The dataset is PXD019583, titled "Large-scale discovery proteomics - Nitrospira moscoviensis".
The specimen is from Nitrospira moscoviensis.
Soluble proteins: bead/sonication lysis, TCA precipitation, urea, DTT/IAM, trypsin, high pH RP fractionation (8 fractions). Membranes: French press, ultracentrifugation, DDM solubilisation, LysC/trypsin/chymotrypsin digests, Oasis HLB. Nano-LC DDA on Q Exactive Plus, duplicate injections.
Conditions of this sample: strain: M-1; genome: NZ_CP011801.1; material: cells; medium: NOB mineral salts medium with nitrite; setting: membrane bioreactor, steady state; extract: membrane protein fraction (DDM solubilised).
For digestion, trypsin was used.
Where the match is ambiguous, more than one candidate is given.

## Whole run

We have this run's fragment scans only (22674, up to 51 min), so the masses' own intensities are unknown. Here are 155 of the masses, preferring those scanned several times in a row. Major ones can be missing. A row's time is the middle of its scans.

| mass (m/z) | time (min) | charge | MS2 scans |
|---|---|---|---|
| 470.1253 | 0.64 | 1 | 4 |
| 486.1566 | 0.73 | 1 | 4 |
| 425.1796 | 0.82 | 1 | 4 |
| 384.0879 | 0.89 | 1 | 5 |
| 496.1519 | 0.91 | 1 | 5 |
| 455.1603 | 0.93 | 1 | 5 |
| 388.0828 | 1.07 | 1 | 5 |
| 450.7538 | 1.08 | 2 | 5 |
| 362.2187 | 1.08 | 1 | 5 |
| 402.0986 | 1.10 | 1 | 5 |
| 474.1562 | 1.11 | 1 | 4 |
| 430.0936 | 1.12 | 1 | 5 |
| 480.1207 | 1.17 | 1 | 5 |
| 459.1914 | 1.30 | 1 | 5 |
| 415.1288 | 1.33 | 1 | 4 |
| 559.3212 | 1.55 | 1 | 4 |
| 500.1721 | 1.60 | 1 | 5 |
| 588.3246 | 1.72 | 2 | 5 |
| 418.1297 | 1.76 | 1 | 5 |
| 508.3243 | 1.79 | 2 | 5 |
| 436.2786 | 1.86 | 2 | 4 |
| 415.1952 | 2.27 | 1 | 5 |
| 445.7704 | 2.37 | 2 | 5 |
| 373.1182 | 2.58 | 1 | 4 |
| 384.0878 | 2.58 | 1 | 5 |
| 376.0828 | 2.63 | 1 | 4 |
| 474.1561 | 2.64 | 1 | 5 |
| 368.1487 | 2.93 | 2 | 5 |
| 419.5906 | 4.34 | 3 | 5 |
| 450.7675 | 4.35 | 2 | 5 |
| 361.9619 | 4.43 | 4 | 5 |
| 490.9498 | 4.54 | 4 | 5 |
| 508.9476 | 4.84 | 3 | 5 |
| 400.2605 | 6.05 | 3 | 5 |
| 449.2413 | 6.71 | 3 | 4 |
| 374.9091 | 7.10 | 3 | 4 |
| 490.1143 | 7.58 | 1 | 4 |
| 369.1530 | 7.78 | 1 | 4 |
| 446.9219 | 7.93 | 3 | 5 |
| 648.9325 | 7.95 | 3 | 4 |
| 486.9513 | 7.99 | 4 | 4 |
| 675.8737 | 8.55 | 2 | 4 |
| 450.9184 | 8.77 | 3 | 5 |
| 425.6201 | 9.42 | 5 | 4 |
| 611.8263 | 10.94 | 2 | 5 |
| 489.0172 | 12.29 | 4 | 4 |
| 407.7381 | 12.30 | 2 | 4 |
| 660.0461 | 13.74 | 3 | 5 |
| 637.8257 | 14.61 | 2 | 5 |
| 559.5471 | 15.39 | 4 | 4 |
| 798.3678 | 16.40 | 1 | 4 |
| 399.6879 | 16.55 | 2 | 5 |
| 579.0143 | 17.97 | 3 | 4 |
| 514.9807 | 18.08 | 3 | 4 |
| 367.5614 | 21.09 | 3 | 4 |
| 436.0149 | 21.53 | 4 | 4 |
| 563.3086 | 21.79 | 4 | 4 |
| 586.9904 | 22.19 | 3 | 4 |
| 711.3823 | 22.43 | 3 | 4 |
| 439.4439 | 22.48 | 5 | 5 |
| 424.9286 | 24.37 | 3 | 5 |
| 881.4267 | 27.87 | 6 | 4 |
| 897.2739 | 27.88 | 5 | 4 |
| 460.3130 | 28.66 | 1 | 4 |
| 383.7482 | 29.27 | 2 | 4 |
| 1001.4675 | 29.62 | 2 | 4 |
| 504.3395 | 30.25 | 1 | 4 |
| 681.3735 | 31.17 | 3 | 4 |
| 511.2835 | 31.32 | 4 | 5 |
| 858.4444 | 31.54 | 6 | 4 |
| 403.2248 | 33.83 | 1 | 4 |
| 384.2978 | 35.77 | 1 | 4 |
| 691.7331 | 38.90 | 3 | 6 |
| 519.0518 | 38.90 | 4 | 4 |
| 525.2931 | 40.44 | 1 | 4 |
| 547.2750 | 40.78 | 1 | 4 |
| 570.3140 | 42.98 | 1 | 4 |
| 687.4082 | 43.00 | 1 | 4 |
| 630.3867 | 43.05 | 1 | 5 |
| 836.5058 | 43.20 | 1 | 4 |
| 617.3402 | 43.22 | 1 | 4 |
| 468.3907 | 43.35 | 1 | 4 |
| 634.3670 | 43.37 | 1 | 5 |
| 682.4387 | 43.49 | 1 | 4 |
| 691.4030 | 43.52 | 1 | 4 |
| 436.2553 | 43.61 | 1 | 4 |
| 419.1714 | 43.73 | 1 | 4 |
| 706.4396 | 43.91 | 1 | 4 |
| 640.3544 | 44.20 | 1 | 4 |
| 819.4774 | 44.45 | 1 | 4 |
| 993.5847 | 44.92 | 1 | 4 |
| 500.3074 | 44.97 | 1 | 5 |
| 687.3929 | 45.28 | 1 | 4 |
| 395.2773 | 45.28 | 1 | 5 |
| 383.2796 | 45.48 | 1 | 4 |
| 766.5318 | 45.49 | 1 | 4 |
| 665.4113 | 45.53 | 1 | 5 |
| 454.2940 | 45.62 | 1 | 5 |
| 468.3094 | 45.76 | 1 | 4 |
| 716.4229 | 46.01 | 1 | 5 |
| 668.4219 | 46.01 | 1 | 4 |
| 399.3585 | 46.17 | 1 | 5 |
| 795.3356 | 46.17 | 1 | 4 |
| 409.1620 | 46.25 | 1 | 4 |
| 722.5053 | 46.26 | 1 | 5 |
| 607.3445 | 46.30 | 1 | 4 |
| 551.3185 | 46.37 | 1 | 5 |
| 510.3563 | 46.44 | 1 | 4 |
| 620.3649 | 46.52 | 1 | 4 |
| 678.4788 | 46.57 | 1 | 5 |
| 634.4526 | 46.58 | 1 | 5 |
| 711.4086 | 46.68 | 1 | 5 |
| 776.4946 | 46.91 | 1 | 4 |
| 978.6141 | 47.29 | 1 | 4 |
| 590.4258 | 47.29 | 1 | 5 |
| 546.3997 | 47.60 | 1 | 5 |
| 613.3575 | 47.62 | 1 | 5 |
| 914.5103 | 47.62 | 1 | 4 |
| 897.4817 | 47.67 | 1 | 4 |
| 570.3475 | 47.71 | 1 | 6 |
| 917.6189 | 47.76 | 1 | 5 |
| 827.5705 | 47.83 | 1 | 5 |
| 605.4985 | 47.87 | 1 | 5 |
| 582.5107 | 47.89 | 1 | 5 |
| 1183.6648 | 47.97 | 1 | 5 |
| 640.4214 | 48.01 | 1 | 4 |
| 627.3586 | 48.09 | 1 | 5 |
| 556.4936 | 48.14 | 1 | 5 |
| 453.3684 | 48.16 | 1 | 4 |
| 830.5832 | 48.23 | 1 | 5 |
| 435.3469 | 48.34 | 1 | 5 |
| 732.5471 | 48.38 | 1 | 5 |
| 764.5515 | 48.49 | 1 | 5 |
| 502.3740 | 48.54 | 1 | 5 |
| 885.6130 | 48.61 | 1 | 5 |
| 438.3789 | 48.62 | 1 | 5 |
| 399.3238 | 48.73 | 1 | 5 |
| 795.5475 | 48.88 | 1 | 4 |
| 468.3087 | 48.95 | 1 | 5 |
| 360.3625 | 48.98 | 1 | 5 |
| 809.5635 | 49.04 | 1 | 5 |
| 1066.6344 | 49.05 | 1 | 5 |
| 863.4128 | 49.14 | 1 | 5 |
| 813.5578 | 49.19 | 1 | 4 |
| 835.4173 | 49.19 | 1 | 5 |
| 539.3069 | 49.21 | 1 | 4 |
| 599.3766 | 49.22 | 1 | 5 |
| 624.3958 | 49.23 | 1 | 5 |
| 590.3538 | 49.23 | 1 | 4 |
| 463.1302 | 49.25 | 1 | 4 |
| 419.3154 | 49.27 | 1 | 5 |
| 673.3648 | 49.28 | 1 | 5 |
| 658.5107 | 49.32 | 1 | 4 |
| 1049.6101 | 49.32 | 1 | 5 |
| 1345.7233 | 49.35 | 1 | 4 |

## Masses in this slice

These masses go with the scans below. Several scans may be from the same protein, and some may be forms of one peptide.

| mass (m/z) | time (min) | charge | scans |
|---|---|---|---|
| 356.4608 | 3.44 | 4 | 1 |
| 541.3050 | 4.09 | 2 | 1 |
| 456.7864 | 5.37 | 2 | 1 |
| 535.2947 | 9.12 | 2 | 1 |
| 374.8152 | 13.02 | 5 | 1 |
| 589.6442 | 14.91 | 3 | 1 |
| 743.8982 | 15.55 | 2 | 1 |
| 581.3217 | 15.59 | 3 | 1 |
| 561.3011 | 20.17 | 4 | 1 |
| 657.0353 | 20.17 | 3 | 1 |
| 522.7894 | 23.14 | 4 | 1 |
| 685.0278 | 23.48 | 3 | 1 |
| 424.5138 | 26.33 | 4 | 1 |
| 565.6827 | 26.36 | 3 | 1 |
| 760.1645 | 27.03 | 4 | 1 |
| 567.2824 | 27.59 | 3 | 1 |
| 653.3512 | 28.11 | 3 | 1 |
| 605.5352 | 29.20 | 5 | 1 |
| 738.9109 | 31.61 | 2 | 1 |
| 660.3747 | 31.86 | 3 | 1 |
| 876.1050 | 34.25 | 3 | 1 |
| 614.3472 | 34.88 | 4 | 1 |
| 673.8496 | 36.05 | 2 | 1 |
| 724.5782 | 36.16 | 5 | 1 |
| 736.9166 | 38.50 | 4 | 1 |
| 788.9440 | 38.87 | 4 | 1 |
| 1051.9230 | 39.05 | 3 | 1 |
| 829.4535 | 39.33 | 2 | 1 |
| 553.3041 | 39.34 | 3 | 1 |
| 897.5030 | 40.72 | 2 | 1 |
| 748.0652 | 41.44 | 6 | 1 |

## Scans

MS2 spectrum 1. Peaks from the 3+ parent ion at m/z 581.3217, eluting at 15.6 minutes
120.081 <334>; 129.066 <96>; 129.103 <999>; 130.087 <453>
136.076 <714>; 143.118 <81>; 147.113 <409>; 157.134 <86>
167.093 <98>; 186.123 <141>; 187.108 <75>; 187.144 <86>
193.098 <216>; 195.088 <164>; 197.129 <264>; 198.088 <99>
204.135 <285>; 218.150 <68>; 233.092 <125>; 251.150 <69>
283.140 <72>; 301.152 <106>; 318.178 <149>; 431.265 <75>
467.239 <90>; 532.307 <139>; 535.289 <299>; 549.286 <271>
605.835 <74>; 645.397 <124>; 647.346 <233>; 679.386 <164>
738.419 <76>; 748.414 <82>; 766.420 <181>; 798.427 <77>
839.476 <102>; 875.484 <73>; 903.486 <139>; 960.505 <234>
First choice: [-17.0265]-QARQIVSHGHLTLNGK (very strong)
Protein: Small ribosomal subunit protein uS4 (rpsD, A0A0K2G9P3)
Fragment ions: 129.10 [y1-H2O]; 130.09 [y1-NH3]; 147.11 [y1]; 167.09 [HG-CO internal]; 186.12 [y2-H2O]; 187.11 [y2-NH3]; 195.09 [HG internal]; 204.14 [y2]; 251.15 [HL internal]; 301.15 [y3-NH3]; 318.18 [y3]; 431.27 [y4]; 467.24 [b4]; 532.31 [y5]; 549.29 [b10++]; 605.84 [b11++]; 645.40 [y6]; 647.35 [b12-H2O++]; 679.39 [b6]; 748.41 [b7-H2O]; 766.42 [b7]; 798.43 [b15++]; 839.48 [y8]; 875.48 [a8]; 903.49 [b8]; 960.51 [b9]

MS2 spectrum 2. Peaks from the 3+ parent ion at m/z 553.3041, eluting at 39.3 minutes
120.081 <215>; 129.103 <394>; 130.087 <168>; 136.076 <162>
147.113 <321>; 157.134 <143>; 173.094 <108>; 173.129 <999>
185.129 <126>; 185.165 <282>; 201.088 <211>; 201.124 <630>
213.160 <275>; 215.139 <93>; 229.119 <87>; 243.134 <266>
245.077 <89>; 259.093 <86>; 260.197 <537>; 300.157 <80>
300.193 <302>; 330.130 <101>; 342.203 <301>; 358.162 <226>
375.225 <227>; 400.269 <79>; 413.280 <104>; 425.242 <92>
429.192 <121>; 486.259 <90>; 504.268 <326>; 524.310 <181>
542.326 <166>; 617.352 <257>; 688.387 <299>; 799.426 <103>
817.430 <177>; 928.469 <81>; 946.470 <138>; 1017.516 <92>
First choice: TVVLEVAEEALEDLK (very strong)
Protein: HEAT repeat domain-containing protein (NITMOv2_4495, A0A0K2GJ17)
Fragment ions: 129.10 [y1-H2O]; 130.09 [y1-NH3]; 147.11 [y1]; 157.13 [AL-CO internal]; 173.09 [AE-CO internal]; 173.13 [a2]; 185.13 [AL internal]; 185.17 [VL-CO internal]; 201.09 [AE internal]; 201.12 [b2]; 213.16 [VL internal]; 215.14 [LE-CO internal]; 229.12 [EV internal]; 243.13 [LE internal]; 245.08 [ED internal]; 259.09 [EE internal]; 260.20 [y2]; 300.16 [EVA internal]; 300.19 [b3]; 330.13 [AEE internal]; 342.20 [VLE internal]; 358.16 [LED internal]; 375.23 [y3]; 413.28 [b4]; 486.26 [y4-H2O]; 504.27 [y4]; 524.31 [b5-H2O]; 617.35 [y5]; 688.39 [y6]; 799.43 [y7-H2O]; 817.43 [y7]; 928.47 [y8-H2O]; 946.47 [y8]; 1017.52 [y9]

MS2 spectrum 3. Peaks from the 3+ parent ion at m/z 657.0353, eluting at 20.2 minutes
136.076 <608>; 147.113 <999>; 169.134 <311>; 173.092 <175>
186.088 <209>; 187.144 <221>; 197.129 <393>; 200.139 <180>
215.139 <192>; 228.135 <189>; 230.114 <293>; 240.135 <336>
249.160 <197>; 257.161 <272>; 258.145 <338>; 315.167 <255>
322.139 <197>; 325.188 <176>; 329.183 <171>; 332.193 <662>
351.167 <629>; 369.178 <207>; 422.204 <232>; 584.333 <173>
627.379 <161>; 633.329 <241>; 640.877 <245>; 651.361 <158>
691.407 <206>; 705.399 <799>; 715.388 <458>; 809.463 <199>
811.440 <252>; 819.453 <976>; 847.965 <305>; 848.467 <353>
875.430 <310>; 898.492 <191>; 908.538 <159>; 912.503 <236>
First choice: SEARRLIVQGGIELDGQK (strong)
Protein: Tyrosine--tRNA ligase (tyrS, A0A0K2GCB0)
Fragment ions: 147.11 [y1]; 186.09 [QG internal]; 200.14 [VQ-CO internal]; 228.14 [VQ internal]; 257.16 [y2-H2O]; 258.15 [y2-NH3]; 315.17 [y3-NH3]; 332.19 [y3]; 584.33 [b11++]; 640.88 [b12++]; 651.36 [precursor-NH3+++]; 705.40 [b13++]; 809.46 [b7-NH3]; 819.45 [b15++]; 847.97 [b16++]; 848.47 [b16++ M+1]; 908.54 [b8-NH3]

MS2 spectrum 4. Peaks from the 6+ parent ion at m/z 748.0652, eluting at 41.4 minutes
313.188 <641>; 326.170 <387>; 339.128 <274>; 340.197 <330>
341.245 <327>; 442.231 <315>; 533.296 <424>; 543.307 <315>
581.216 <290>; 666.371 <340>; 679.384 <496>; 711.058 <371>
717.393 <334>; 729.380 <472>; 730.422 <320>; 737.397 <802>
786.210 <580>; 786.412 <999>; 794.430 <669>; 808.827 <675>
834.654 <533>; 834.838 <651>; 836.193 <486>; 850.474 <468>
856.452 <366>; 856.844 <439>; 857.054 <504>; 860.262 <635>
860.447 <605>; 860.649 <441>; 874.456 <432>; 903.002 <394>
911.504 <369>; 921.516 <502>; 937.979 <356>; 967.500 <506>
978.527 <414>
First choice: no reliable match

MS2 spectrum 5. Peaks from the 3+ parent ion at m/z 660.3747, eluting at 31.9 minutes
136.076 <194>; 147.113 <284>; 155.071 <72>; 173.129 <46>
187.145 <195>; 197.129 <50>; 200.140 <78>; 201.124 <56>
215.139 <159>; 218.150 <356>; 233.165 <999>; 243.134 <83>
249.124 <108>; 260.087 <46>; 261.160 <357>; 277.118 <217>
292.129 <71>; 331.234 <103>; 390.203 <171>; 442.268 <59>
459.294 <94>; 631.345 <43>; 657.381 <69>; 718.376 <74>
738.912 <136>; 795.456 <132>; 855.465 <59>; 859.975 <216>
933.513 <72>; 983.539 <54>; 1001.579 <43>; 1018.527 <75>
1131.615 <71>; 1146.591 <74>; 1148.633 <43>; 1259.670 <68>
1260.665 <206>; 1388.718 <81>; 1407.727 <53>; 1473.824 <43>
First choice: LFELYQVRVLSGDQLAK (very strong)
Protein: Uncharacterized protein (NITMOv2_2386, A0A0K2GCW2)
Fragment ions: 136.08 [Imm-Y]; 147.11 [y1]; 200.14 [y2-H2O]; 201.12 [y2-NH3]; 215.14 [EL-CO internal]; 218.15 [y2]; 233.17 [a2]; 243.13 [EL internal]; 249.12 [FE-CO internal]; 260.09 [SGD internal]; 261.16 [b2]; 277.12 [FE internal]; 292.13 [YQ internal]; 331.23 [y3]; 390.20 [b3]; 442.27 [y4-NH3]; 459.29 [y4]; 631.35 [y6]; 657.38 [y12++]; 718.38 [y7]; 738.91 [y13++]; 795.46 [y14++]; 859.98 [y15++]; 933.51 [y16++]; 1131.62 [b9-NH3]

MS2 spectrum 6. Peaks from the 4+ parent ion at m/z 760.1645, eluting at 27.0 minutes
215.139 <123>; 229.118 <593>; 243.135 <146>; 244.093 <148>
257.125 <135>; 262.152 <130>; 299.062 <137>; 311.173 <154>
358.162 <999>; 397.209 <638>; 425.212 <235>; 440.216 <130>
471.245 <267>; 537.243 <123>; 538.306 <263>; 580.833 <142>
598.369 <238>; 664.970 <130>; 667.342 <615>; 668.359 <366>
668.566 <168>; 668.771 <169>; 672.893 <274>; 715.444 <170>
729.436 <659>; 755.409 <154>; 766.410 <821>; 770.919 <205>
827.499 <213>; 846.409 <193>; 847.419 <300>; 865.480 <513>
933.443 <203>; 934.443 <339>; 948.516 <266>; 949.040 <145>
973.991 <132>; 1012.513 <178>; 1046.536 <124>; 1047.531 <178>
First choice: GTVRALPAKEHIALPVNEQM[+15.9949]VVELYSR via the M+1 peak (strong)
Protein: Small ribosomal subunit protein uS4 (rpsD, A0A0K2G9P3)
Fragment ions: 215.14 [EL-CO internal]; 229.12 [VE internal]; 243.14 [EL internal]; 244.09 [NE internal]; 262.15 [y2]; 311.17 [PVN internal]; 425.21 [y3]; 440.22 [PVNE internal]; 538.31 [y4]; 580.83 [b11++]; 598.37 [b6]; 667.34 [y5]; 672.89 [b13++]; 729.44 [b14++]; 755.41 [precursor-H2O++++]; 766.41 [y6]; 827.50 [b16++]; 865.48 [y7]; 948.52 [y8-CH4SO]; 949.04 [b18++]; 1012.51 [y8]

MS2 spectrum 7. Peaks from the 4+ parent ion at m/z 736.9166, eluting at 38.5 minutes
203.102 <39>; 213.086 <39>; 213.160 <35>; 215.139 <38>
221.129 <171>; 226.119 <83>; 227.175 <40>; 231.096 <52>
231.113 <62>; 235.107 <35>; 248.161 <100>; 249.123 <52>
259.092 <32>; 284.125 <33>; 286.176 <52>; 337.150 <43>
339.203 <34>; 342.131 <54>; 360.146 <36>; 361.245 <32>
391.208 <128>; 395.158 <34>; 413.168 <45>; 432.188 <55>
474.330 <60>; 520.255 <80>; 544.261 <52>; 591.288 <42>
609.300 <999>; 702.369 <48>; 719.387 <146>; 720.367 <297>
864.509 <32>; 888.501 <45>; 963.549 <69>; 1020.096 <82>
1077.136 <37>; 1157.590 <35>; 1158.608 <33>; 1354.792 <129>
First choice: FTEETALILSLENKPGALKEVADLLTK via the M+1 peak (strong)
Protein: ACT domain-containing protein (NITMOv2_2302, A0A0K2GCP3)
Fragment ions: 221.13 [a2]; 226.12 [PGA internal]; 231.11 [b2-H2O]; 248.16 [y2]; 249.12 [b2]; 286.18 [y5-H2O++]; 339.20 [PGAL internal]; 361.25 [y3]; 474.33 [y4]; 888.50 [y8]; 963.55 [y18++]; 1020.10 [y19++]; 1354.79 [y13]

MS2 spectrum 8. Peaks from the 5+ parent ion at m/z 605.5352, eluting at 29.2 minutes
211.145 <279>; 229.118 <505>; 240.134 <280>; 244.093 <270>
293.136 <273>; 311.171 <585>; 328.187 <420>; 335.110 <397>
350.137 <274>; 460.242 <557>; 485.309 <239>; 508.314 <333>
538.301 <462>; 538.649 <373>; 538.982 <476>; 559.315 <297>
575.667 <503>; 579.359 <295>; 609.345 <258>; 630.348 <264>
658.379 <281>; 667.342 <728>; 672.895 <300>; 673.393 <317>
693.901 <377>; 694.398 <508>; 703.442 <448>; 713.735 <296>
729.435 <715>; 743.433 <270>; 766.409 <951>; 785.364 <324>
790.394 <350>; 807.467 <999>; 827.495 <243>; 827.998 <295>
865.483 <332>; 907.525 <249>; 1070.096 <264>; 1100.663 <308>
First choice: GTVRALPAKEHIALPVNEQMVVELYSR via the M+3 peak (moderate) / GTVRALPAKEHIALPVN[+0.9840]EQMVVELYSR via the M+2 peak (very weak) / GTVRALPAKEHIALPVNEQ[+0.9840]MVVELYSR via the M+2 peak (very weak)
A deamidated peptide is hard to tell from a heavier isotope of the unmodified one.
Protein: Small ribosomal subunit protein uS4 (rpsD, A0A0K2G9P3)
Fragment ions (top candidate): 240.13 [b3-H2O]; 311.17 [PVN internal]; 328.19 [VVE internal]; 538.30 [y4]; 667.34 [y5]; 672.90 [b13++]; 673.39 [b13++ M+1]; 729.44 [b14++]; 766.41 [y6]; 827.50 [b16++]; 828.00 [b16++ M+1]; 865.48 [y7]

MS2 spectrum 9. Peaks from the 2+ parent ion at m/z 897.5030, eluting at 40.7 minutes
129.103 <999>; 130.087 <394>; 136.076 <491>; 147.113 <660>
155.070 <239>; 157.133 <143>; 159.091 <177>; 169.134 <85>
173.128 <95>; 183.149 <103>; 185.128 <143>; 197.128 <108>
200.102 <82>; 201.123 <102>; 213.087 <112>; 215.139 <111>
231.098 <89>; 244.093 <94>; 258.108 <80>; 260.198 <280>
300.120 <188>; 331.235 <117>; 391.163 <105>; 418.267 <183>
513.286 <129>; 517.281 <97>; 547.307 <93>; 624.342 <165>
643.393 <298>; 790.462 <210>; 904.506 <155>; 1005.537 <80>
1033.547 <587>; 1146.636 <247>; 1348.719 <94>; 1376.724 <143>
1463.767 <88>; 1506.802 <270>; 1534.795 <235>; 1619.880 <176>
First choice: [+27.9949]-VFRVLFNEITESAIK (weak)
Protein: DNA topoisomerase 1 (topA, A0A0K2G8P4), if the peptide is right
Fragment ions: 129.10 [y1-H2O]; 130.09 [y1-NH3]; 147.11 [y1]; 157.13 [AI-CO internal]; 185.13 [AI internal]; 197.13 [IT-H2O internal]; 213.09 [TE-H2O internal]; 215.14 [IT internal]; 231.10 [TE internal]; 244.09 [NE internal]; 260.20 [y2]; 331.24 [y3]; 391.16 [FNE internal]; 418.27 [y4]; 513.29 [b4-NH3]; 517.28 [b8++]; 547.31 [y5]; 624.34 [b10++]; 643.39 [b5]; 790.46 [b6]; 904.51 [b7]; 1033.55 [b8]; 1146.64 [b9]; 1376.72 [b11]; 1463.77 [b12]; 1506.80 [a13]; 1534.80 [b13]

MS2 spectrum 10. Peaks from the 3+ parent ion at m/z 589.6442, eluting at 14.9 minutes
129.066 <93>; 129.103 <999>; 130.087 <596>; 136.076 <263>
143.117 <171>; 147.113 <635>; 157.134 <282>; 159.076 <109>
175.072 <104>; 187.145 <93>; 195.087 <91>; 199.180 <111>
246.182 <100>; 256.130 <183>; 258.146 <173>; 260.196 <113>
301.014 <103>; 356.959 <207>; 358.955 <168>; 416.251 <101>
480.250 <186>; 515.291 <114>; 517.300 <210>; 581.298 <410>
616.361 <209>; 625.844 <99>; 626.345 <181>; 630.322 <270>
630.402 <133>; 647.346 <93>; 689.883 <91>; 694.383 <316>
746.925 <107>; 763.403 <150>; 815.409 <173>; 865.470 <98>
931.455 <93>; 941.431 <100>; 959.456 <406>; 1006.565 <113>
First choice: VRTTGDQGSGILTSM[+15.9949]VK via the M+1 peak (very strong)
Protein: Molybdopterin molybdenumtransferase (moeA, A0A0K2GGH8)
Fragment ions: 129.10 [y1-H2O]; 130.09 [y1-NH3]; 147.11 [y1]; 159.08 [TG internal]; 246.18 [y2]; 258.15 [SGI internal]; 416.25 [y4-CH4SO]; 480.25 [y4]; 515.29 [b5]; 517.30 [y5-CH4SO]; 581.30 [y5]; 630.32 [b6]; 694.38 [y6]; 815.41 [b8]; 959.46 [b10]

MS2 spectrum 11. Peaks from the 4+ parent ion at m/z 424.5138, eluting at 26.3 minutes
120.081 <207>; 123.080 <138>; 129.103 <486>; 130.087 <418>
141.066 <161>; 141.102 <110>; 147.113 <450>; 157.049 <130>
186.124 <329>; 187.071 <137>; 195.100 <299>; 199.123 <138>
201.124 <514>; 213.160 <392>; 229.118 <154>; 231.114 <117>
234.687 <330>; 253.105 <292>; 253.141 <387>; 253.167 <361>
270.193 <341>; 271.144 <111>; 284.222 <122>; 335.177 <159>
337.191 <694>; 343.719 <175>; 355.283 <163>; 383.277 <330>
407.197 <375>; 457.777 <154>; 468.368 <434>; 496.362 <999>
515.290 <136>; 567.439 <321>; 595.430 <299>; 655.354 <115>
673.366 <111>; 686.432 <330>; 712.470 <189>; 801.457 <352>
First choice: LRLLVADLDGARAALK (very strong)
Protein: ACT domain-containing protein (NITMOv2_2302, A0A0K2GCP3)
Fragment ions: 129.10 [y1-H2O]; 130.09 [y1-NH3]; 147.11 [y1]; 253.17 [b2-NH3]; 270.19 [b2]; 343.72 [y7++]; 355.28 [a3]; 383.28 [b3]; 457.78 [y9++]; 468.37 [a4]; 496.36 [b4]; 515.29 [y10++]; 567.44 [a5]; 595.43 [b5]; 686.43 [y7]; 801.46 [y8]

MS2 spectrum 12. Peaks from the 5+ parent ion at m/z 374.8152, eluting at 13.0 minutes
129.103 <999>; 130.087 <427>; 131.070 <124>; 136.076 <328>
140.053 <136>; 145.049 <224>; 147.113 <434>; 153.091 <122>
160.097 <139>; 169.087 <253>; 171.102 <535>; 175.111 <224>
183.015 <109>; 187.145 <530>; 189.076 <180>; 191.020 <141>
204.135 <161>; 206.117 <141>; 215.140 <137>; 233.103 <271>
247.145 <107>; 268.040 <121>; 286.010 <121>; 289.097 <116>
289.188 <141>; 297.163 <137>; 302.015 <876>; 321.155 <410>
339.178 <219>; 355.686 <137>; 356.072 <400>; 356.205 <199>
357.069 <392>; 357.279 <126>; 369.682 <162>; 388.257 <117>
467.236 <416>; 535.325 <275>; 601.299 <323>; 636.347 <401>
First choice: [-17.0265]-QARQIVSHGHLTLNGKK (very weak)
Protein: Small ribosomal subunit protein uS4 (rpsD, A0A0K2G9P3), if the peptide is right
Fragment ions: 129.10 [y1-H2O]; 130.09 [y1-NH3]; 147.11 [y1]; 339.18 [b3]; 467.24 [b4]

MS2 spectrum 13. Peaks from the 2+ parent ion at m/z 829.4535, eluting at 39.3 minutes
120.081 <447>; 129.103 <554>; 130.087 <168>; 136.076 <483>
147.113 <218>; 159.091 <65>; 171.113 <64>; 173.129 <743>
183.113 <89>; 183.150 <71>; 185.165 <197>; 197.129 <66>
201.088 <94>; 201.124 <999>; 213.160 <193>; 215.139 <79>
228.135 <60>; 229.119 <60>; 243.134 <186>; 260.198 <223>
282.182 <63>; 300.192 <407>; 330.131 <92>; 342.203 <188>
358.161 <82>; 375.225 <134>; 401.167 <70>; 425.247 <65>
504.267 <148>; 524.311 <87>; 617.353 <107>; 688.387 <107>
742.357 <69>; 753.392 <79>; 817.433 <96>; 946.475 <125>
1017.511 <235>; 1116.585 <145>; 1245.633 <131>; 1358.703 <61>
Same neutral mass as scan 2, at another charge and at about the same time. The peaks in common include that scan's y2, y3, y4, y5, y6, y7, y8 and y9.
First choice: TVVLEVAEEALEDLK (very strong)
Protein: HEAT repeat domain-containing protein (NITMOv2_4495, A0A0K2GJ17)
Fragment ions: 129.10 [y1-H2O]; 130.09 [y1-NH3]; 147.11 [y1]; 171.11 [VA internal]; 173.13 [a2]; 183.11 [b2-H2O]; 185.17 [VL-CO internal]; 201.09 [AE internal]; 201.12 [b2]; 213.16 [VL internal]; 215.14 [LE-CO internal]; 229.12 [EV internal]; 243.13 [LE internal]; 260.20 [y2]; 282.18 [b3-H2O]; 300.19 [b3]; 330.13 [AEE internal]; 342.20 [VLE internal]; 358.16 [LED internal]; 375.23 [y3]; 401.17 [AEEA internal]; 504.27 [y4]; 524.31 [b5-H2O]; 617.35 [y5]; 688.39 [y6]; 817.43 [y7]; 946.48 [y8]; 1017.51 [y9]; 1116.59 [y10]; 1245.63 [y11]; 1358.70 [y12]

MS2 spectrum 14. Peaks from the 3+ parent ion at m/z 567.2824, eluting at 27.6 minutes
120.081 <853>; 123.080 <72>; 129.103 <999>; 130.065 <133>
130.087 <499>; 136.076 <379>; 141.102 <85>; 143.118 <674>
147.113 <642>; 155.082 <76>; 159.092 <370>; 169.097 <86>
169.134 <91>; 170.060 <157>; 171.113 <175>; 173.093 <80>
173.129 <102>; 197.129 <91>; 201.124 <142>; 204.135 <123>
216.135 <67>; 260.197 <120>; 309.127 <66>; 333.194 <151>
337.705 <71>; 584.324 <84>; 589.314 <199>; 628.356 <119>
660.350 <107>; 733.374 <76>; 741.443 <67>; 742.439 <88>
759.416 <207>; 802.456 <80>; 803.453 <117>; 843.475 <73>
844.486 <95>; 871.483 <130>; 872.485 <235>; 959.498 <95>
First choice: AVFRDLGAEM[+15.9949]NFWK (strong)
Protein: Molybdopterin molybdenumtransferase (moeA, A0A0K2GGH8)
Fragment ions: 120.08 [Imm-F]; 129.10 [y1-H2O]; 130.09 [y1-NH3]; 143.12 [a2]; 147.11 [y1]; 159.09 [Imm-W]; 171.11 [b2]; 333.19 [y2]; 589.31 [b5]; 759.42 [b7]; 959.50 [b9]

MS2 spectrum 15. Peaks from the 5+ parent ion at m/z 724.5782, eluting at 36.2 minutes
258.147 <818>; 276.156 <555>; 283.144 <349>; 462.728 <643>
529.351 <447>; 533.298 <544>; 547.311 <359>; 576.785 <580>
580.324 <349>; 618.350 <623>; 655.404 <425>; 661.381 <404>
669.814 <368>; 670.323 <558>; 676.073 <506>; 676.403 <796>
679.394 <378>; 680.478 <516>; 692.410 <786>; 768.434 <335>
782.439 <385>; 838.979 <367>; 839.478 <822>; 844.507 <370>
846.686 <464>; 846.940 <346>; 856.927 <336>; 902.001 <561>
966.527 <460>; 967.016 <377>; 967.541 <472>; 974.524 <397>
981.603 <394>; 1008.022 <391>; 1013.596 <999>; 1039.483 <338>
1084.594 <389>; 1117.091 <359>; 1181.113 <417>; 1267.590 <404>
First choice: SFVFVYQRPRVAILSTGDELADLDERFSEEK via the M+2 peak (strong)
Protein: Molybdopterin molybdenumtransferase (moeA, A0A0K2GGH8)
Fragment ions: 258.15 [y2-H2O]; 276.16 [y2]; 462.73 [y7++]; 576.79 [y9++]; 580.32 [b5]; 669.81 [y11++]; 782.44 [b13++]; 838.98 [b14++]; 839.48 [b14++ M+1]; 1039.48 [y8]; 1267.59 [y10]

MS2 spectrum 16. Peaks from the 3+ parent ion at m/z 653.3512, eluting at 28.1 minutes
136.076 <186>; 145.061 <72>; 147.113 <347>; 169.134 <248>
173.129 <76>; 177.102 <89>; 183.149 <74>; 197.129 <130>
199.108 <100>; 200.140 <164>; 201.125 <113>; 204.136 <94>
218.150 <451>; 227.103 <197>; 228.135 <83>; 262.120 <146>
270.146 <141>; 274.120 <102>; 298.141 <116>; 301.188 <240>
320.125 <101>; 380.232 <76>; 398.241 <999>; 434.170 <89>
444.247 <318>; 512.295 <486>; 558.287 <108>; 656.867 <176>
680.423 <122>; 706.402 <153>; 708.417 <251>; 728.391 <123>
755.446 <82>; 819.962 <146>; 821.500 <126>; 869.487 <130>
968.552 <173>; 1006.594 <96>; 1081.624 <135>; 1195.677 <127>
First choice: DGFNLVTERVVAVNPEAK (very strong)
Protein: HEAT repeat domain-containing protein (NITMOv2_4495, A0A0K2GJ17)
Fragment ions: 145.06 [a2]; 147.11 [y1]; 200.14 [y2-H2O]; 201.13 [y2-NH3]; 218.15 [y2]; 298.14 [PEA internal]; 320.13 [b3]; 434.17 [b4]; 444.25 [y4]; 558.29 [y5]; 656.87 [y12++]; 706.40 [y13++]; 728.39 [y7]; 819.96 [y15++]
Probable co-eluting peptide: RLGGQPVLQGIDLTIPPGK, 3+, precursor 653.72. Ions: 204.14 [y2]; 301.19 [y3]; 398.24 [y4]; 512.30 [b5]; 708.42 [b7]; 821.50 [b8]

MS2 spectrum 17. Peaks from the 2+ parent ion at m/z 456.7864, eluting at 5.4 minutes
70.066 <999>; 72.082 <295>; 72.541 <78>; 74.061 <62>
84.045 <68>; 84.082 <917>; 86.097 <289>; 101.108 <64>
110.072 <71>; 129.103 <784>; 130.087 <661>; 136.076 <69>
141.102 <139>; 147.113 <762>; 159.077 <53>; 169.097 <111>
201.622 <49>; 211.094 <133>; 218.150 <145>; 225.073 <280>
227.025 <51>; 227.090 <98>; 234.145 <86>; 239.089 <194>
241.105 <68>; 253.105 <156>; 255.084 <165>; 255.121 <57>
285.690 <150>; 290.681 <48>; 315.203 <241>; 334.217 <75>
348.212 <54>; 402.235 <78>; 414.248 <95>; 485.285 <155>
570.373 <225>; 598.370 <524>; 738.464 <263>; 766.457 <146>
First choice: GTVRALPAK (strong)
Protein: Small ribosomal subunit protein uS4 (rpsD, A0A0K2G9P3)
Fragment ions: 70.07 [Imm-P]; 72.08 [Imm-V]; 74.06 [Imm-T]; 84.08 [Imm-K-NH3]; 86.10 [Imm-L/I]; 101.11 [Imm-K]; 129.10 [y1-H2O]; 130.09 [y1-NH3]; 141.10 [PA-CO internal]; 147.11 [y1]; 159.08 [b2]; 169.10 [PA internal]; 218.15 [y2]; 290.68 [b6-H2O++]; 315.20 [y3]; 348.21 [b7++]; 414.25 [b4]; 485.29 [b5]; 570.37 [a6]; 598.37 [b6]; 738.46 [a8]; 766.46 [b8]

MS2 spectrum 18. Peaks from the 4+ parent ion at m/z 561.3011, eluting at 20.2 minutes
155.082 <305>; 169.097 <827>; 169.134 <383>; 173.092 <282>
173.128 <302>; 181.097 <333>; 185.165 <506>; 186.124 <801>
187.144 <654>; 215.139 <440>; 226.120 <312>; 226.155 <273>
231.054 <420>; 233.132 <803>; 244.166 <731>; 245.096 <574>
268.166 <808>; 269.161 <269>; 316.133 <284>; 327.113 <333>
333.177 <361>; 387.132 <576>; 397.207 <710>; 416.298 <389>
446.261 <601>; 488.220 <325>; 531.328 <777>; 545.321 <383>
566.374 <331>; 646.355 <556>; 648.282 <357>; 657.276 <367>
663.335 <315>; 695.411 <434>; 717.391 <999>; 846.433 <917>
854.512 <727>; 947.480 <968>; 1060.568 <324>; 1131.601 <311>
First choice: IGKPAVEPM[+15.9949]ATALTEADDRLK (very strong)
Protein: HEAT repeat domain-containing protein (NITMOv2_4495, A0A0K2GJ17)
Fragment ions: 268.17 [PAV internal]; 316.13 [PM[+15.9949]A internal]; 397.21 [PAVE internal]; 416.30 [y3]; 488.22 [PM[+15.9949]ATA internal]; 531.33 [y4]; 566.37 [b6]; 646.36 [y5]; 695.41 [b7]; 717.39 [y6]; 846.43 [y7]; 947.48 [y8]; 1060.57 [y9]; 1131.60 [y10]

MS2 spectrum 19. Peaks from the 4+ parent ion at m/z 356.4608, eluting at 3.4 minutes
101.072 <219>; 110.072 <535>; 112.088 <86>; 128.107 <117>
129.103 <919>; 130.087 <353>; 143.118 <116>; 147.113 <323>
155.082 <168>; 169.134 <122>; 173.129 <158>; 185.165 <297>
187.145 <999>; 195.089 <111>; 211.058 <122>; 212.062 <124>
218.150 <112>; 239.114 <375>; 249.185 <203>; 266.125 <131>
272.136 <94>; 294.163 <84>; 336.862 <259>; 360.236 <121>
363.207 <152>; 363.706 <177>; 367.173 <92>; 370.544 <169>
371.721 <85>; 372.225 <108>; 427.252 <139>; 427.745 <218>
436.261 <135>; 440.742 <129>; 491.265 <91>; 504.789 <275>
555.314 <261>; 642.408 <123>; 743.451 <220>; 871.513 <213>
First choice: TLVTHQTGPKGRK (very strong)
Protein: Succinate--CoA ligase [ADP-forming] subunit beta (sucC, A0A0K2G945)
Fragment ions: 101.07 [Imm-Q]; 110.07 [Imm-H]; 112.09 [Imm-R-NH3]; 129.10 [y1-H2O]; 130.09 [y1-NH3]; 147.11 [y1]; 155.08 [GP internal]; 187.15 [a2]; 239.11 [TH internal]; 266.13 [HQ internal]; 336.86 [y9+++]; 360.24 [y3]; 367.17 [THQ internal]; 370.54 [y10+++]; 427.25 [y8-H2O++]; 427.75 [y8-NH3++]; 436.26 [y8++]; 504.79 [y9++]; 555.31 [y10++]; 642.41 [y6]; 743.45 [y7]; 871.51 [y8]

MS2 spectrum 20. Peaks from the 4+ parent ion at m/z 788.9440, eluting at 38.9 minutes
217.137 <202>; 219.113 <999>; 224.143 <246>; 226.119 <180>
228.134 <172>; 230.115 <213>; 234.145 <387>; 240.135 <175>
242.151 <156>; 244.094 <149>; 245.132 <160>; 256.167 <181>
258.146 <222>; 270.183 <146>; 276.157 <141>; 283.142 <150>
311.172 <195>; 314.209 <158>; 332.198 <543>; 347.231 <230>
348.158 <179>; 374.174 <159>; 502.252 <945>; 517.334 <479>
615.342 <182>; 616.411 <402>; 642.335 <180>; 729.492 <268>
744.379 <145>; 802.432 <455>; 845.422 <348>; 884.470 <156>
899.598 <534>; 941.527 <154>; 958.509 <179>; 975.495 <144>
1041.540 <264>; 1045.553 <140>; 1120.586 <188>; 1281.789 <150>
First choice: FALAEGATRGAQQAAGKDAGPWVGLLVGLLSK (strong)
Protein: Uncharacterized protein (NITMOv2_3176, A0A0K2GF38)
Fragment ions: 219.11 [b2]; 226.12 [AGP internal]; 230.12 [GAT internal]; 234.15 [y2]; 244.09 [DAG internal]; 256.17 [ALA internal]; 270.18 [VGL internal]; 314.21 [LLS internal]; 332.20 [b3]; 347.23 [y3]; 517.33 [y5]; 616.41 [y6]; 642.34 [b7-H2O]; 729.49 [y7]; 899.60 [y9]; 1045.55 [b11]; 1281.79 [y12]

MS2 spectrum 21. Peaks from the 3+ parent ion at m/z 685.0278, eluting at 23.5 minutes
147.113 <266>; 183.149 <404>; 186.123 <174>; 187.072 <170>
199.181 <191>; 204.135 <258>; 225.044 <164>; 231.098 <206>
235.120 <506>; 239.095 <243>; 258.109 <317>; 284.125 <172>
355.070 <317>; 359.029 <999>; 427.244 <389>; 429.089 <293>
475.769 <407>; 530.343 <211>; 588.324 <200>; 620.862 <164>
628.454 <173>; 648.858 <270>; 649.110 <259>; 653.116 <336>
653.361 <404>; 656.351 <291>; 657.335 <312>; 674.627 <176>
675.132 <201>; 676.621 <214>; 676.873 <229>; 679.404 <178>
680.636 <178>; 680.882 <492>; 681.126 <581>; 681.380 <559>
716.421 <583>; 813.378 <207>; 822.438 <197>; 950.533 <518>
First choice: ADAM[+15.9949]LLDLKDPHWLNRK via the M+1 peak (strong)
Protein: HEAT repeat domain-containing protein (NITMOv2_4495, A0A0K2GJ17)
Fragment ions: 147.11 [y1]; 187.07 [b2]; 258.11 [b3]; 427.24 [y6++]; 475.77 [y7++]; 530.34 [y4]; 588.32 [y9-H2O++]; 716.42 [y5]; 950.53 [y7]

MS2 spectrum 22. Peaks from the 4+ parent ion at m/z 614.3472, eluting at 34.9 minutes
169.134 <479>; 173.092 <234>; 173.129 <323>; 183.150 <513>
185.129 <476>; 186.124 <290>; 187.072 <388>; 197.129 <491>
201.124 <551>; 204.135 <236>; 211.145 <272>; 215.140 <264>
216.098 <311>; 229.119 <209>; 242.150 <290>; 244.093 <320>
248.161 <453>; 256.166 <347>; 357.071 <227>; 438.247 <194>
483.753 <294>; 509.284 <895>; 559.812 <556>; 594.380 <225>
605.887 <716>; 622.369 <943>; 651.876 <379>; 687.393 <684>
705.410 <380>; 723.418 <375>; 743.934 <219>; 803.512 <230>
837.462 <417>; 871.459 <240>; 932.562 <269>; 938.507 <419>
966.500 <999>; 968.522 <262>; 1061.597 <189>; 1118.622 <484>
First choice: unidentified

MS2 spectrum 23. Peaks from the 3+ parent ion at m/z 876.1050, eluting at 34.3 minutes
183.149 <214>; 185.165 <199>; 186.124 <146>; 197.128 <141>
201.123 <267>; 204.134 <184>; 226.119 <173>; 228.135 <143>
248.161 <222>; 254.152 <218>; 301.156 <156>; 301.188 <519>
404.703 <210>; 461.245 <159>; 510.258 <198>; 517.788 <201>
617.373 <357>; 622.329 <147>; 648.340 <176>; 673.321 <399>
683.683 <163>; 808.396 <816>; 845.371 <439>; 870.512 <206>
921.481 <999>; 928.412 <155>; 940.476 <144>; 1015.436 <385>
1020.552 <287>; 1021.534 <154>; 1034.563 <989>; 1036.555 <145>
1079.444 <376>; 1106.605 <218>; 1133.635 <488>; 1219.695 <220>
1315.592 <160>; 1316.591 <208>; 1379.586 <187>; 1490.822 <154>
First choice: ISHGLNADILVLSGGVSM[+15.9949]GDYDFTK via the M+1 peak (very strong)
Protein: Molybdopterin molybdenumtransferase (moeA, A0A0K2GGH8)
Fragment ions: 201.12 [b2]; 228.14 [LN internal]; 248.16 [y2]; 404.70 [b8++]; 461.25 [b9++]; 510.26 [y4]; 517.79 [b10++]; 622.33 [b6]; 673.32 [y5]; 808.40 [b8]; 845.37 [y7]; 921.48 [b9]; 928.41 [y8-CH4SO]; 1015.44 [y9-CH4SO]; 1034.56 [b10]; 1079.44 [y9]; 1133.64 [b11]; 1315.59 [y13-CH4SO]; 1316.59 [y13-CH4SO M+1]; 1379.59 [y13]

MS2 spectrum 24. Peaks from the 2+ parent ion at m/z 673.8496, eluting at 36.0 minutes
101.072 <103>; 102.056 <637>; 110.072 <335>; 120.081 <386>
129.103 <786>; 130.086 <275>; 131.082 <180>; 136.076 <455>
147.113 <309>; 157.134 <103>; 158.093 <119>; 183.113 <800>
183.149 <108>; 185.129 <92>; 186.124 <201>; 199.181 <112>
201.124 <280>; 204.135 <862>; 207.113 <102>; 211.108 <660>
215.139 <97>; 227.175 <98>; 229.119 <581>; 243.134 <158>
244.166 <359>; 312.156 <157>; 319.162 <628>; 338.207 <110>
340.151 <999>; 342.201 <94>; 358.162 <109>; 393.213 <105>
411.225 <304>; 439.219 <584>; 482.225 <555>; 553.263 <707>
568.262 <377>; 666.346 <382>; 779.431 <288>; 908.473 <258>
First choice: [-17.0265]-QVEVELLAYDGK (very strong)
Protein: HEAT repeat domain-containing protein (NITMOv2_4495, A0A0K2GJ17)
Fragment ions: 101.07 [Imm-Q]; 102.06 [Imm-E]; 129.10 [y1-H2O]; 130.09 [y1-NH3]; 136.08 [Imm-Y]; 147.11 [y1]; 157.13 [LA-CO internal]; 183.11 [a2]; 185.13 [LA internal]; 186.12 [y2-H2O]; 199.18 [LL-CO internal]; 201.12 [VE-CO internal]; 204.14 [y2]; 211.11 [b2]; 215.14 [EL-CO internal]; 227.18 [LL internal]; 229.12 [VE internal]; 243.13 [EL internal]; 312.16 [a3]; 319.16 [y3]; 340.15 [b3]; 342.20 [VEL internal]; 358.16 [EVE internal]; 411.23 [a4]; 439.22 [b4]; 482.23 [y4]; 553.26 [y5]; 568.26 [b5]; 666.35 [y6]; 779.43 [y7]; 908.47 [y8]

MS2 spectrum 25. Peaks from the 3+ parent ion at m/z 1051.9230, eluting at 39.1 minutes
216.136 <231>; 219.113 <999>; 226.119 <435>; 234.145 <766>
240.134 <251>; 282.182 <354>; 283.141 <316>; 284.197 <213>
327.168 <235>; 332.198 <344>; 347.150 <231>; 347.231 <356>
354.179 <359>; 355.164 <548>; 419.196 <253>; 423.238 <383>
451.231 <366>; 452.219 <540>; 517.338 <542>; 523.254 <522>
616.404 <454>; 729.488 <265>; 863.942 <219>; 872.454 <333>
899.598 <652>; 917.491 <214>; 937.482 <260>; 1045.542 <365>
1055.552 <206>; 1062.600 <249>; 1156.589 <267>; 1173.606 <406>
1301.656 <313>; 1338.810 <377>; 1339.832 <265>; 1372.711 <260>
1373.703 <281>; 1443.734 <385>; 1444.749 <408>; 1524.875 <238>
First choice: FALAEGATRGAQQAAGKDAGPWVGLLVGLLSK via the M+1 peak (very strong)
Protein: Uncharacterized protein (NITMOv2_3176, A0A0K2GF38)
Fragment ions: 216.14 [y2-H2O]; 219.11 [b2]; 226.12 [AGP internal]; 234.15 [y2]; 284.20 [GLL internal]; 332.20 [b3]; 347.23 [y3]; 517.34 [y5]; 616.40 [y6]; 729.49 [y7]; 863.94 [b18-NH3++]; 872.45 [b18++]; 899.60 [y9]; 917.49 [b9]; 1045.54 [b11]; 1156.59 [b12-NH3]; 1173.61 [b12]; 1301.66 [b13]; 1338.81 [y13]; 1372.71 [b14]; 1373.70 [b14 M+1]; 1443.73 [b15]; 1444.75 [b15 M+1]; 1524.88 [y15]

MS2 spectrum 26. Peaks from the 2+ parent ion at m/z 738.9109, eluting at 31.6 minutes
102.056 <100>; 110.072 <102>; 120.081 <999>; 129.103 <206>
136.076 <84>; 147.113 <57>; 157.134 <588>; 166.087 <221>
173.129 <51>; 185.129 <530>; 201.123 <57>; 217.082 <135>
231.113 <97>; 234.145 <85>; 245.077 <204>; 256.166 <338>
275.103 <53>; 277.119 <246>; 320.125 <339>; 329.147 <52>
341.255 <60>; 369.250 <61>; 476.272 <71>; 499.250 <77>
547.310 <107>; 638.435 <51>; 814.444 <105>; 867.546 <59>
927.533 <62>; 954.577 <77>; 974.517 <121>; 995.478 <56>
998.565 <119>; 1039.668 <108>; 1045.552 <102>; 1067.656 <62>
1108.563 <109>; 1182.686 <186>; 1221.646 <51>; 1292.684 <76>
First choice: ALAILRTQSLDEF (very strong)
Protein: ACT domain-containing protein (NITMOv2_2302, A0A0K2GCP3)
Fragment ions: 102.06 [Imm-E]; 120.08 [Imm-F]; 157.13 [a2]; 166.09 [y1]; 173.13 [SL-CO internal]; 185.13 [b2]; 201.12 [SL internal]; 217.08 [DE-CO internal]; 245.08 [DE internal]; 256.17 [b3]; 277.12 [y2-H2O]; 341.26 [a4]; 369.25 [b4]; 638.44 [b6]; 867.55 [b8]; 954.58 [b9]; 995.48 [y8]; 1039.67 [a10]; 1067.66 [b10]; 1108.56 [y9]; 1182.69 [b11]; 1221.65 [y10]; 1292.68 [y11]
Probable co-eluting peptide: DGFLAGAEAVAIESK, 2+, precursor 739.38. Ions: 147.11 [y1]; 234.15 [y2]; 320.13 [b3]; 476.27 [y4]; 547.31 [y5]; 974.52 [y10]; 1045.55 [y11]

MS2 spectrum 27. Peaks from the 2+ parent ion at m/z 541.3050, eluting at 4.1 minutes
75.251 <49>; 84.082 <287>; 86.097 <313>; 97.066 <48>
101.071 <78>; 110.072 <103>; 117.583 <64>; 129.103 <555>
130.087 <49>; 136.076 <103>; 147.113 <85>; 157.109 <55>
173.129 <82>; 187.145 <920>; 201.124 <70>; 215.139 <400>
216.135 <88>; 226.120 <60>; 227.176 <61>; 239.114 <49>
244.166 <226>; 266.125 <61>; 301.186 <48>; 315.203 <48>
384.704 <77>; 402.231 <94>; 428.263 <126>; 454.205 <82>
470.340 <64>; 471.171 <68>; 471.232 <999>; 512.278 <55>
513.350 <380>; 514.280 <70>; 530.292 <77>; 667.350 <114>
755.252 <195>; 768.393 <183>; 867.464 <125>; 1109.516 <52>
Against scan 19, this peptide measures about 341.22 Da lighter. The peaks in common include that scan's y1. Shifted by that mass, divided by the ion's charge: that scan's y6 to 301.19 (y3 here), y7 to 402.23 (y4 here), y8 to 530.29 (y5 here), y10++ to 384.70 (y7++ here).
First choice: TLVTHQTGPK (very strong)
Protein: Succinate--CoA ligase [ADP-forming] subunit beta (sucC, A0A0K2G945)
Fragment ions: 84.08 [Imm-K-NH3]; 86.10 [Imm-L/I]; 101.07 [Imm-Q]; 110.07 [Imm-H]; 129.10 [y1-H2O]; 130.09 [y1-NH3]; 147.11 [y1]; 173.13 [VT-CO internal]; 187.15 [a2]; 201.12 [VT internal]; 215.14 [b2]; 239.11 [TH internal]; 244.17 [y2]; 266.13 [HQ internal]; 301.19 [y3]; 384.70 [y7++]; 402.23 [y4]; 512.28 [y5-H2O]; 530.29 [y5]; 667.35 [y6]; 768.39 [y7]; 867.46 [y8]

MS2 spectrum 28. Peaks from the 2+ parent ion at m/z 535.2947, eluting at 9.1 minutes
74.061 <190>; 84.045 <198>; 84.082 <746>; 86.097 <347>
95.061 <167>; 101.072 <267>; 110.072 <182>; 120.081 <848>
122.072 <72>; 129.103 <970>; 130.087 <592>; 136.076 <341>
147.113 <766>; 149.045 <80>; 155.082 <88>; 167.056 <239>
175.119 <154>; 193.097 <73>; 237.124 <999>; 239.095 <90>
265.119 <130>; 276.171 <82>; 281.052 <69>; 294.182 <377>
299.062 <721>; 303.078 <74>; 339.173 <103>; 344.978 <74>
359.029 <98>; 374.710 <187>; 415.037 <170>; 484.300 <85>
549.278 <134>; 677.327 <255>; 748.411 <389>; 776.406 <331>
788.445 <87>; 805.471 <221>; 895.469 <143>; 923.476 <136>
First choice: TYQRQVFK (very strong)
Protein: Tyrosine--tRNA ligase (tyrS, A0A0K2GCB0)
Fragment ions: 74.06 [a1]; 84.05 [Imm-Q-NH3]; 84.08 [Imm-K-NH3]; 101.07 [Imm-Q]; 120.08 [Imm-F]; 129.10 [y1-H2O]; 130.09 [y1-NH3]; 136.08 [Imm-Y]; 147.11 [y1]; 237.12 [a2]; 265.12 [b2]; 276.17 [y2-H2O]; 294.18 [y2]; 339.17 [b5++]; 549.28 [b4]; 748.41 [a6]; 776.41 [b6]; 788.45 [y6-NH3]; 805.47 [y6]; 923.48 [b7]

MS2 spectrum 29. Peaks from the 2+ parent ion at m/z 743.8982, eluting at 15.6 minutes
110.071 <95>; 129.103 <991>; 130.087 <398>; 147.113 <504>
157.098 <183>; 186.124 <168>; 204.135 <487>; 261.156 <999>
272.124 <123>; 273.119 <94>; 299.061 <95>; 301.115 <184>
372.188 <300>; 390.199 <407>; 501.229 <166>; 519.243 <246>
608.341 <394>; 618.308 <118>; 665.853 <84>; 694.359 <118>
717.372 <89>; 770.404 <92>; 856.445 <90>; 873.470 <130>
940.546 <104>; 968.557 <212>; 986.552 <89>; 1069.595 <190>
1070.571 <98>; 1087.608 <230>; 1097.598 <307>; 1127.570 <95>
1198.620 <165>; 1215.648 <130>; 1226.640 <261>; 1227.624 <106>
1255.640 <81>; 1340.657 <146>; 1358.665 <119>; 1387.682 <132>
First choice: VGDGATIRVVEEGGK (very strong)
Protein: HEAT repeat domain-containing protein (NITMOv2_4495, A0A0K2GJ17)
Fragment ions: 129.10 [a2]; 130.09 [y1-NH3]; 147.11 [y1]; 157.10 [b2]; 186.12 [y2-H2O]; 204.14 [y2]; 261.16 [y3]; 272.12 [b3]; 301.12 [GDGA internal]; 372.19 [y4-H2O]; 390.20 [y4]; 501.23 [b6]; 519.24 [y5]; 608.34 [y12++]; 618.31 [y6]; 665.85 [y13++]; 694.36 [y14++]; 717.37 [y7]; 770.40 [b8]; 856.45 [y8-NH3]; 873.47 [y8]; 968.56 [b10]; 986.55 [y9]; 1069.60 [y10-H2O]; 1070.57 [y10-NH3]; 1087.61 [y10]; 1097.60 [b11]; 1226.64 [b12]

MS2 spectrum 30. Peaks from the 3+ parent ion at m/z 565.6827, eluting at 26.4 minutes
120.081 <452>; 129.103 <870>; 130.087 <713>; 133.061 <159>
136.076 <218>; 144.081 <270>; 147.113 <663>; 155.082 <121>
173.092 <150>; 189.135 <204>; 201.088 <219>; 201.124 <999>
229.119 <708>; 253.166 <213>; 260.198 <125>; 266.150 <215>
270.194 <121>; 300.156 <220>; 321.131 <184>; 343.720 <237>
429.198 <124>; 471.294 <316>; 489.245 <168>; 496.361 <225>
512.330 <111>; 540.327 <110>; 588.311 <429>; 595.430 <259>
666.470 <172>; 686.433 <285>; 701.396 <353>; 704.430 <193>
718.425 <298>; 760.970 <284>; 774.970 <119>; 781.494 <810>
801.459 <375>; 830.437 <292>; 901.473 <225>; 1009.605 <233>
Same neutral mass as scan 11, in a different charge state and at about the same time. Recurring here: scan 11's b2, b4, b5, y1, y7, y7++ and y8.
First choice: LRLLVADLDGARAALK (very strong)
Protein: ACT domain-containing protein (NITMOv2_2302, A0A0K2GCP3)
Fragment ions: 129.10 [y1-H2O]; 130.09 [y1-NH3]; 147.11 [y1]; 201.12 [DL-CO internal]; 229.12 [DL internal]; 253.17 [b2-NH3]; 260.20 [y2]; 270.19 [b2]; 300.16 [ADL internal]; 343.72 [y7++]; 496.36 [b4]; 595.43 [b5]; 666.47 [b6]; 686.43 [y7]; 718.43 [b14++]; 774.97 [b15++]; 781.49 [b7]; 801.46 [y8]; 1009.61 [b9]

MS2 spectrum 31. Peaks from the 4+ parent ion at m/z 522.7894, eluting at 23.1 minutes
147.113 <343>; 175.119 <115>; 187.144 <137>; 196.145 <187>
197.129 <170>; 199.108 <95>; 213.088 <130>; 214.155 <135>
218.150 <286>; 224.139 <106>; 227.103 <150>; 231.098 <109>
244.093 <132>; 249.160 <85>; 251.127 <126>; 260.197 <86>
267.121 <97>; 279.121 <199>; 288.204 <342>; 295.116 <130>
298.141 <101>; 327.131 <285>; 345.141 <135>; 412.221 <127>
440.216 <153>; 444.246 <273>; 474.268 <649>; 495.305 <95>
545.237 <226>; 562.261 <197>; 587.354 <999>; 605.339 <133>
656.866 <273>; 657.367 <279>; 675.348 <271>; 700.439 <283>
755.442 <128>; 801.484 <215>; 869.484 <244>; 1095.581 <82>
First choice: KDGFNLVTERVVAVNPEAK via the M+2 peak (strong)
Protein: HEAT repeat domain-containing protein (NITMOv2_4495, A0A0K2GJ17)
Fragment ions: 147.11 [y1]; 218.15 [y2]; 227.10 [b2-NH3]; 298.14 [PEA internal]; 440.22 [VNPE internal]; 444.25 [y4]; 545.24 [b5-NH3]; 562.26 [b5]; 656.87 [y12++]; 657.37 [y12++ M+1]; 675.35 [b6]

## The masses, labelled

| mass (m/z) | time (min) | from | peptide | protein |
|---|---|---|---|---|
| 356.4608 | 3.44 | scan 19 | TLVTHQTGPKGRK | sucC |
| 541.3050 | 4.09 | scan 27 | TLVTHQTGPK | sucC |
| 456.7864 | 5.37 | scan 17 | GTVRALPAK | rpsD |
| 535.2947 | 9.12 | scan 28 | TYQRQVFK | tyrS |
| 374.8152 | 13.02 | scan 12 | [-17.0265]-QARQIVSHGHLTLNGKK (only a guess) | rpsD, if the peptide is right |
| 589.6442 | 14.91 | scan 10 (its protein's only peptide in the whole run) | VRTTGDQGSGILTSM[+15.9949]VK via the M+1 peak | moeA (rests on one peptide) |
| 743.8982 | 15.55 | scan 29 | VGDGATIRVVEEGGK | HEAT repeat domain-containing protein (A0A0K2GJ17) |
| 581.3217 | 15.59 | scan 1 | [-17.0265]-QARQIVSHGHLTLNGK | rpsD |
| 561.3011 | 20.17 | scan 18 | IGKPAVEPM[+15.9949]ATALTEADDRLK | HEAT repeat domain-containing protein (A0A0K2GJ17) |
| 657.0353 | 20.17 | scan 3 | SEARRLIVQGGIELDGQK | tyrS |
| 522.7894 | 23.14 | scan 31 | KDGFNLVTERVVAVNPEAK via the M+2 peak | HEAT repeat domain-containing protein (A0A0K2GJ17) |
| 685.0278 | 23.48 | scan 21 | ADAM[+15.9949]LLDLKDPHWLNRK via the M+1 peak | HEAT repeat domain-containing protein (A0A0K2GJ17) |
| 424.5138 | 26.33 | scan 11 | LRLLVADLDGARAALK | ACT domain-containing protein (A0A0K2GCP3) |
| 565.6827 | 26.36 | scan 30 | LRLLVADLDGARAALK | ACT domain-containing protein (A0A0K2GCP3) |
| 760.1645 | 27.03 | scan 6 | GTVRALPAKEHIALPVNEQM[+15.9949]VVELYSR via the M+1 peak | rpsD |
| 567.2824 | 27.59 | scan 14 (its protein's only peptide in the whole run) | AVFRDLGAEM[+15.9949]NFWK | moeA (rests on one peptide) |
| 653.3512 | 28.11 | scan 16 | DGFNLVTERVVAVNPEAK | HEAT repeat domain-containing protein (A0A0K2GJ17) |
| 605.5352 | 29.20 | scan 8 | GTVRALPAKEHIALPVNEQMVVELYSR via the M+3 peak (uncertain) | rpsD |
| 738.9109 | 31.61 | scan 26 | ALAILRTQSLDEF | ACT domain-containing protein (A0A0K2GCP3) |
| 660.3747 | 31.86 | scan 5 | LFELYQVRVLSGDQLAK | Uncharacterized protein (A0A0K2GCW2) |
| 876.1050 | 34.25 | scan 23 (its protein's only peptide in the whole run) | ISHGLNADILVLSGGVSM[+15.9949]GDYDFTK via the M+1 peak | moeA (rests on one peptide) |
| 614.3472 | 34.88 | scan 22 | unknown | - |
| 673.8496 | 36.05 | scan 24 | [-17.0265]-QVEVELLAYDGK | HEAT repeat domain-containing protein (A0A0K2GJ17) |
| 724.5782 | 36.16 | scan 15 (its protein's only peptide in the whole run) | SFVFVYQRPRVAILSTGDELADLDERFSEEK via the M+2 peak | moeA (rests on one peptide) |
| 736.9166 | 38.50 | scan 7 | FTEETALILSLENKPGALKEVADLLTK via the M+1 peak | ACT domain-containing protein (A0A0K2GCP3) |
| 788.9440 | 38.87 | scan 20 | FALAEGATRGAQQAAGKDAGPWVGLLVGLLSK | Uncharacterized protein (A0A0K2GF38) |
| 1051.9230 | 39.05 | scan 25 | FALAEGATRGAQQAAGKDAGPWVGLLVGLLSK via the M+1 peak | Uncharacterized protein (A0A0K2GF38) |
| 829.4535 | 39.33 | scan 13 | TVVLEVAEEALEDLK | HEAT repeat domain-containing protein (A0A0K2GJ17) |
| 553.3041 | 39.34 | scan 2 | TVVLEVAEEALEDLK | HEAT repeat domain-containing protein (A0A0K2GJ17) |
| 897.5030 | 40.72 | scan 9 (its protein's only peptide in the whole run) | [+27.9949]-VFRVLFNEITESAIK (uncertain) | topA, if the peptide is right (rests on one peptide) |
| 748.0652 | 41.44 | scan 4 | unknown | - |

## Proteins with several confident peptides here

- Scans 1, 6, 8 and 17: 3 peptides of Small ribosomal subunit protein uS4 (rpsD, A0A0K2G9P3). These scans cover residues 115-130 and 182-208 of its 208 residues. Scan 12 may belong here too.
- Scans 2, 13, 16, 18, 21, 24, 29 and 31: 7 peptides of HEAT repeat domain-containing protein (NITMOv2_4495, A0A0K2GJ17). These scans cover residues 20-65, 69-83, 101-117 and 187-207 of its 235 residues.
- Scans 3 and 28: 2 peptides of Tyrosine--tRNA ligase (tyrS, A0A0K2GCB0). These scans cover residues 107-114 and 354-371 of its 403 residues.
- Scans 7, 11, 26 and 30: 3 peptides of ACT domain-containing protein (NITMOv2_2302, A0A0K2GCP3). These scans cover residues 46-61, 67-93 and 124-136 of its 136 residues.
- Scans 10, 14, 15 and 23: 4 peptides of Molybdopterin molybdenumtransferase (moeA, A0A0K2GGH8). These scans cover residues 178-208, 245-283 and 369-385 of its 432 residues.
- Scans 19 and 27: 2 peptides of Succinate--CoA ligase [ADP-forming] subunit beta (sucC, A0A0K2G945). These scans cover residues 80-92 of its 392 residues.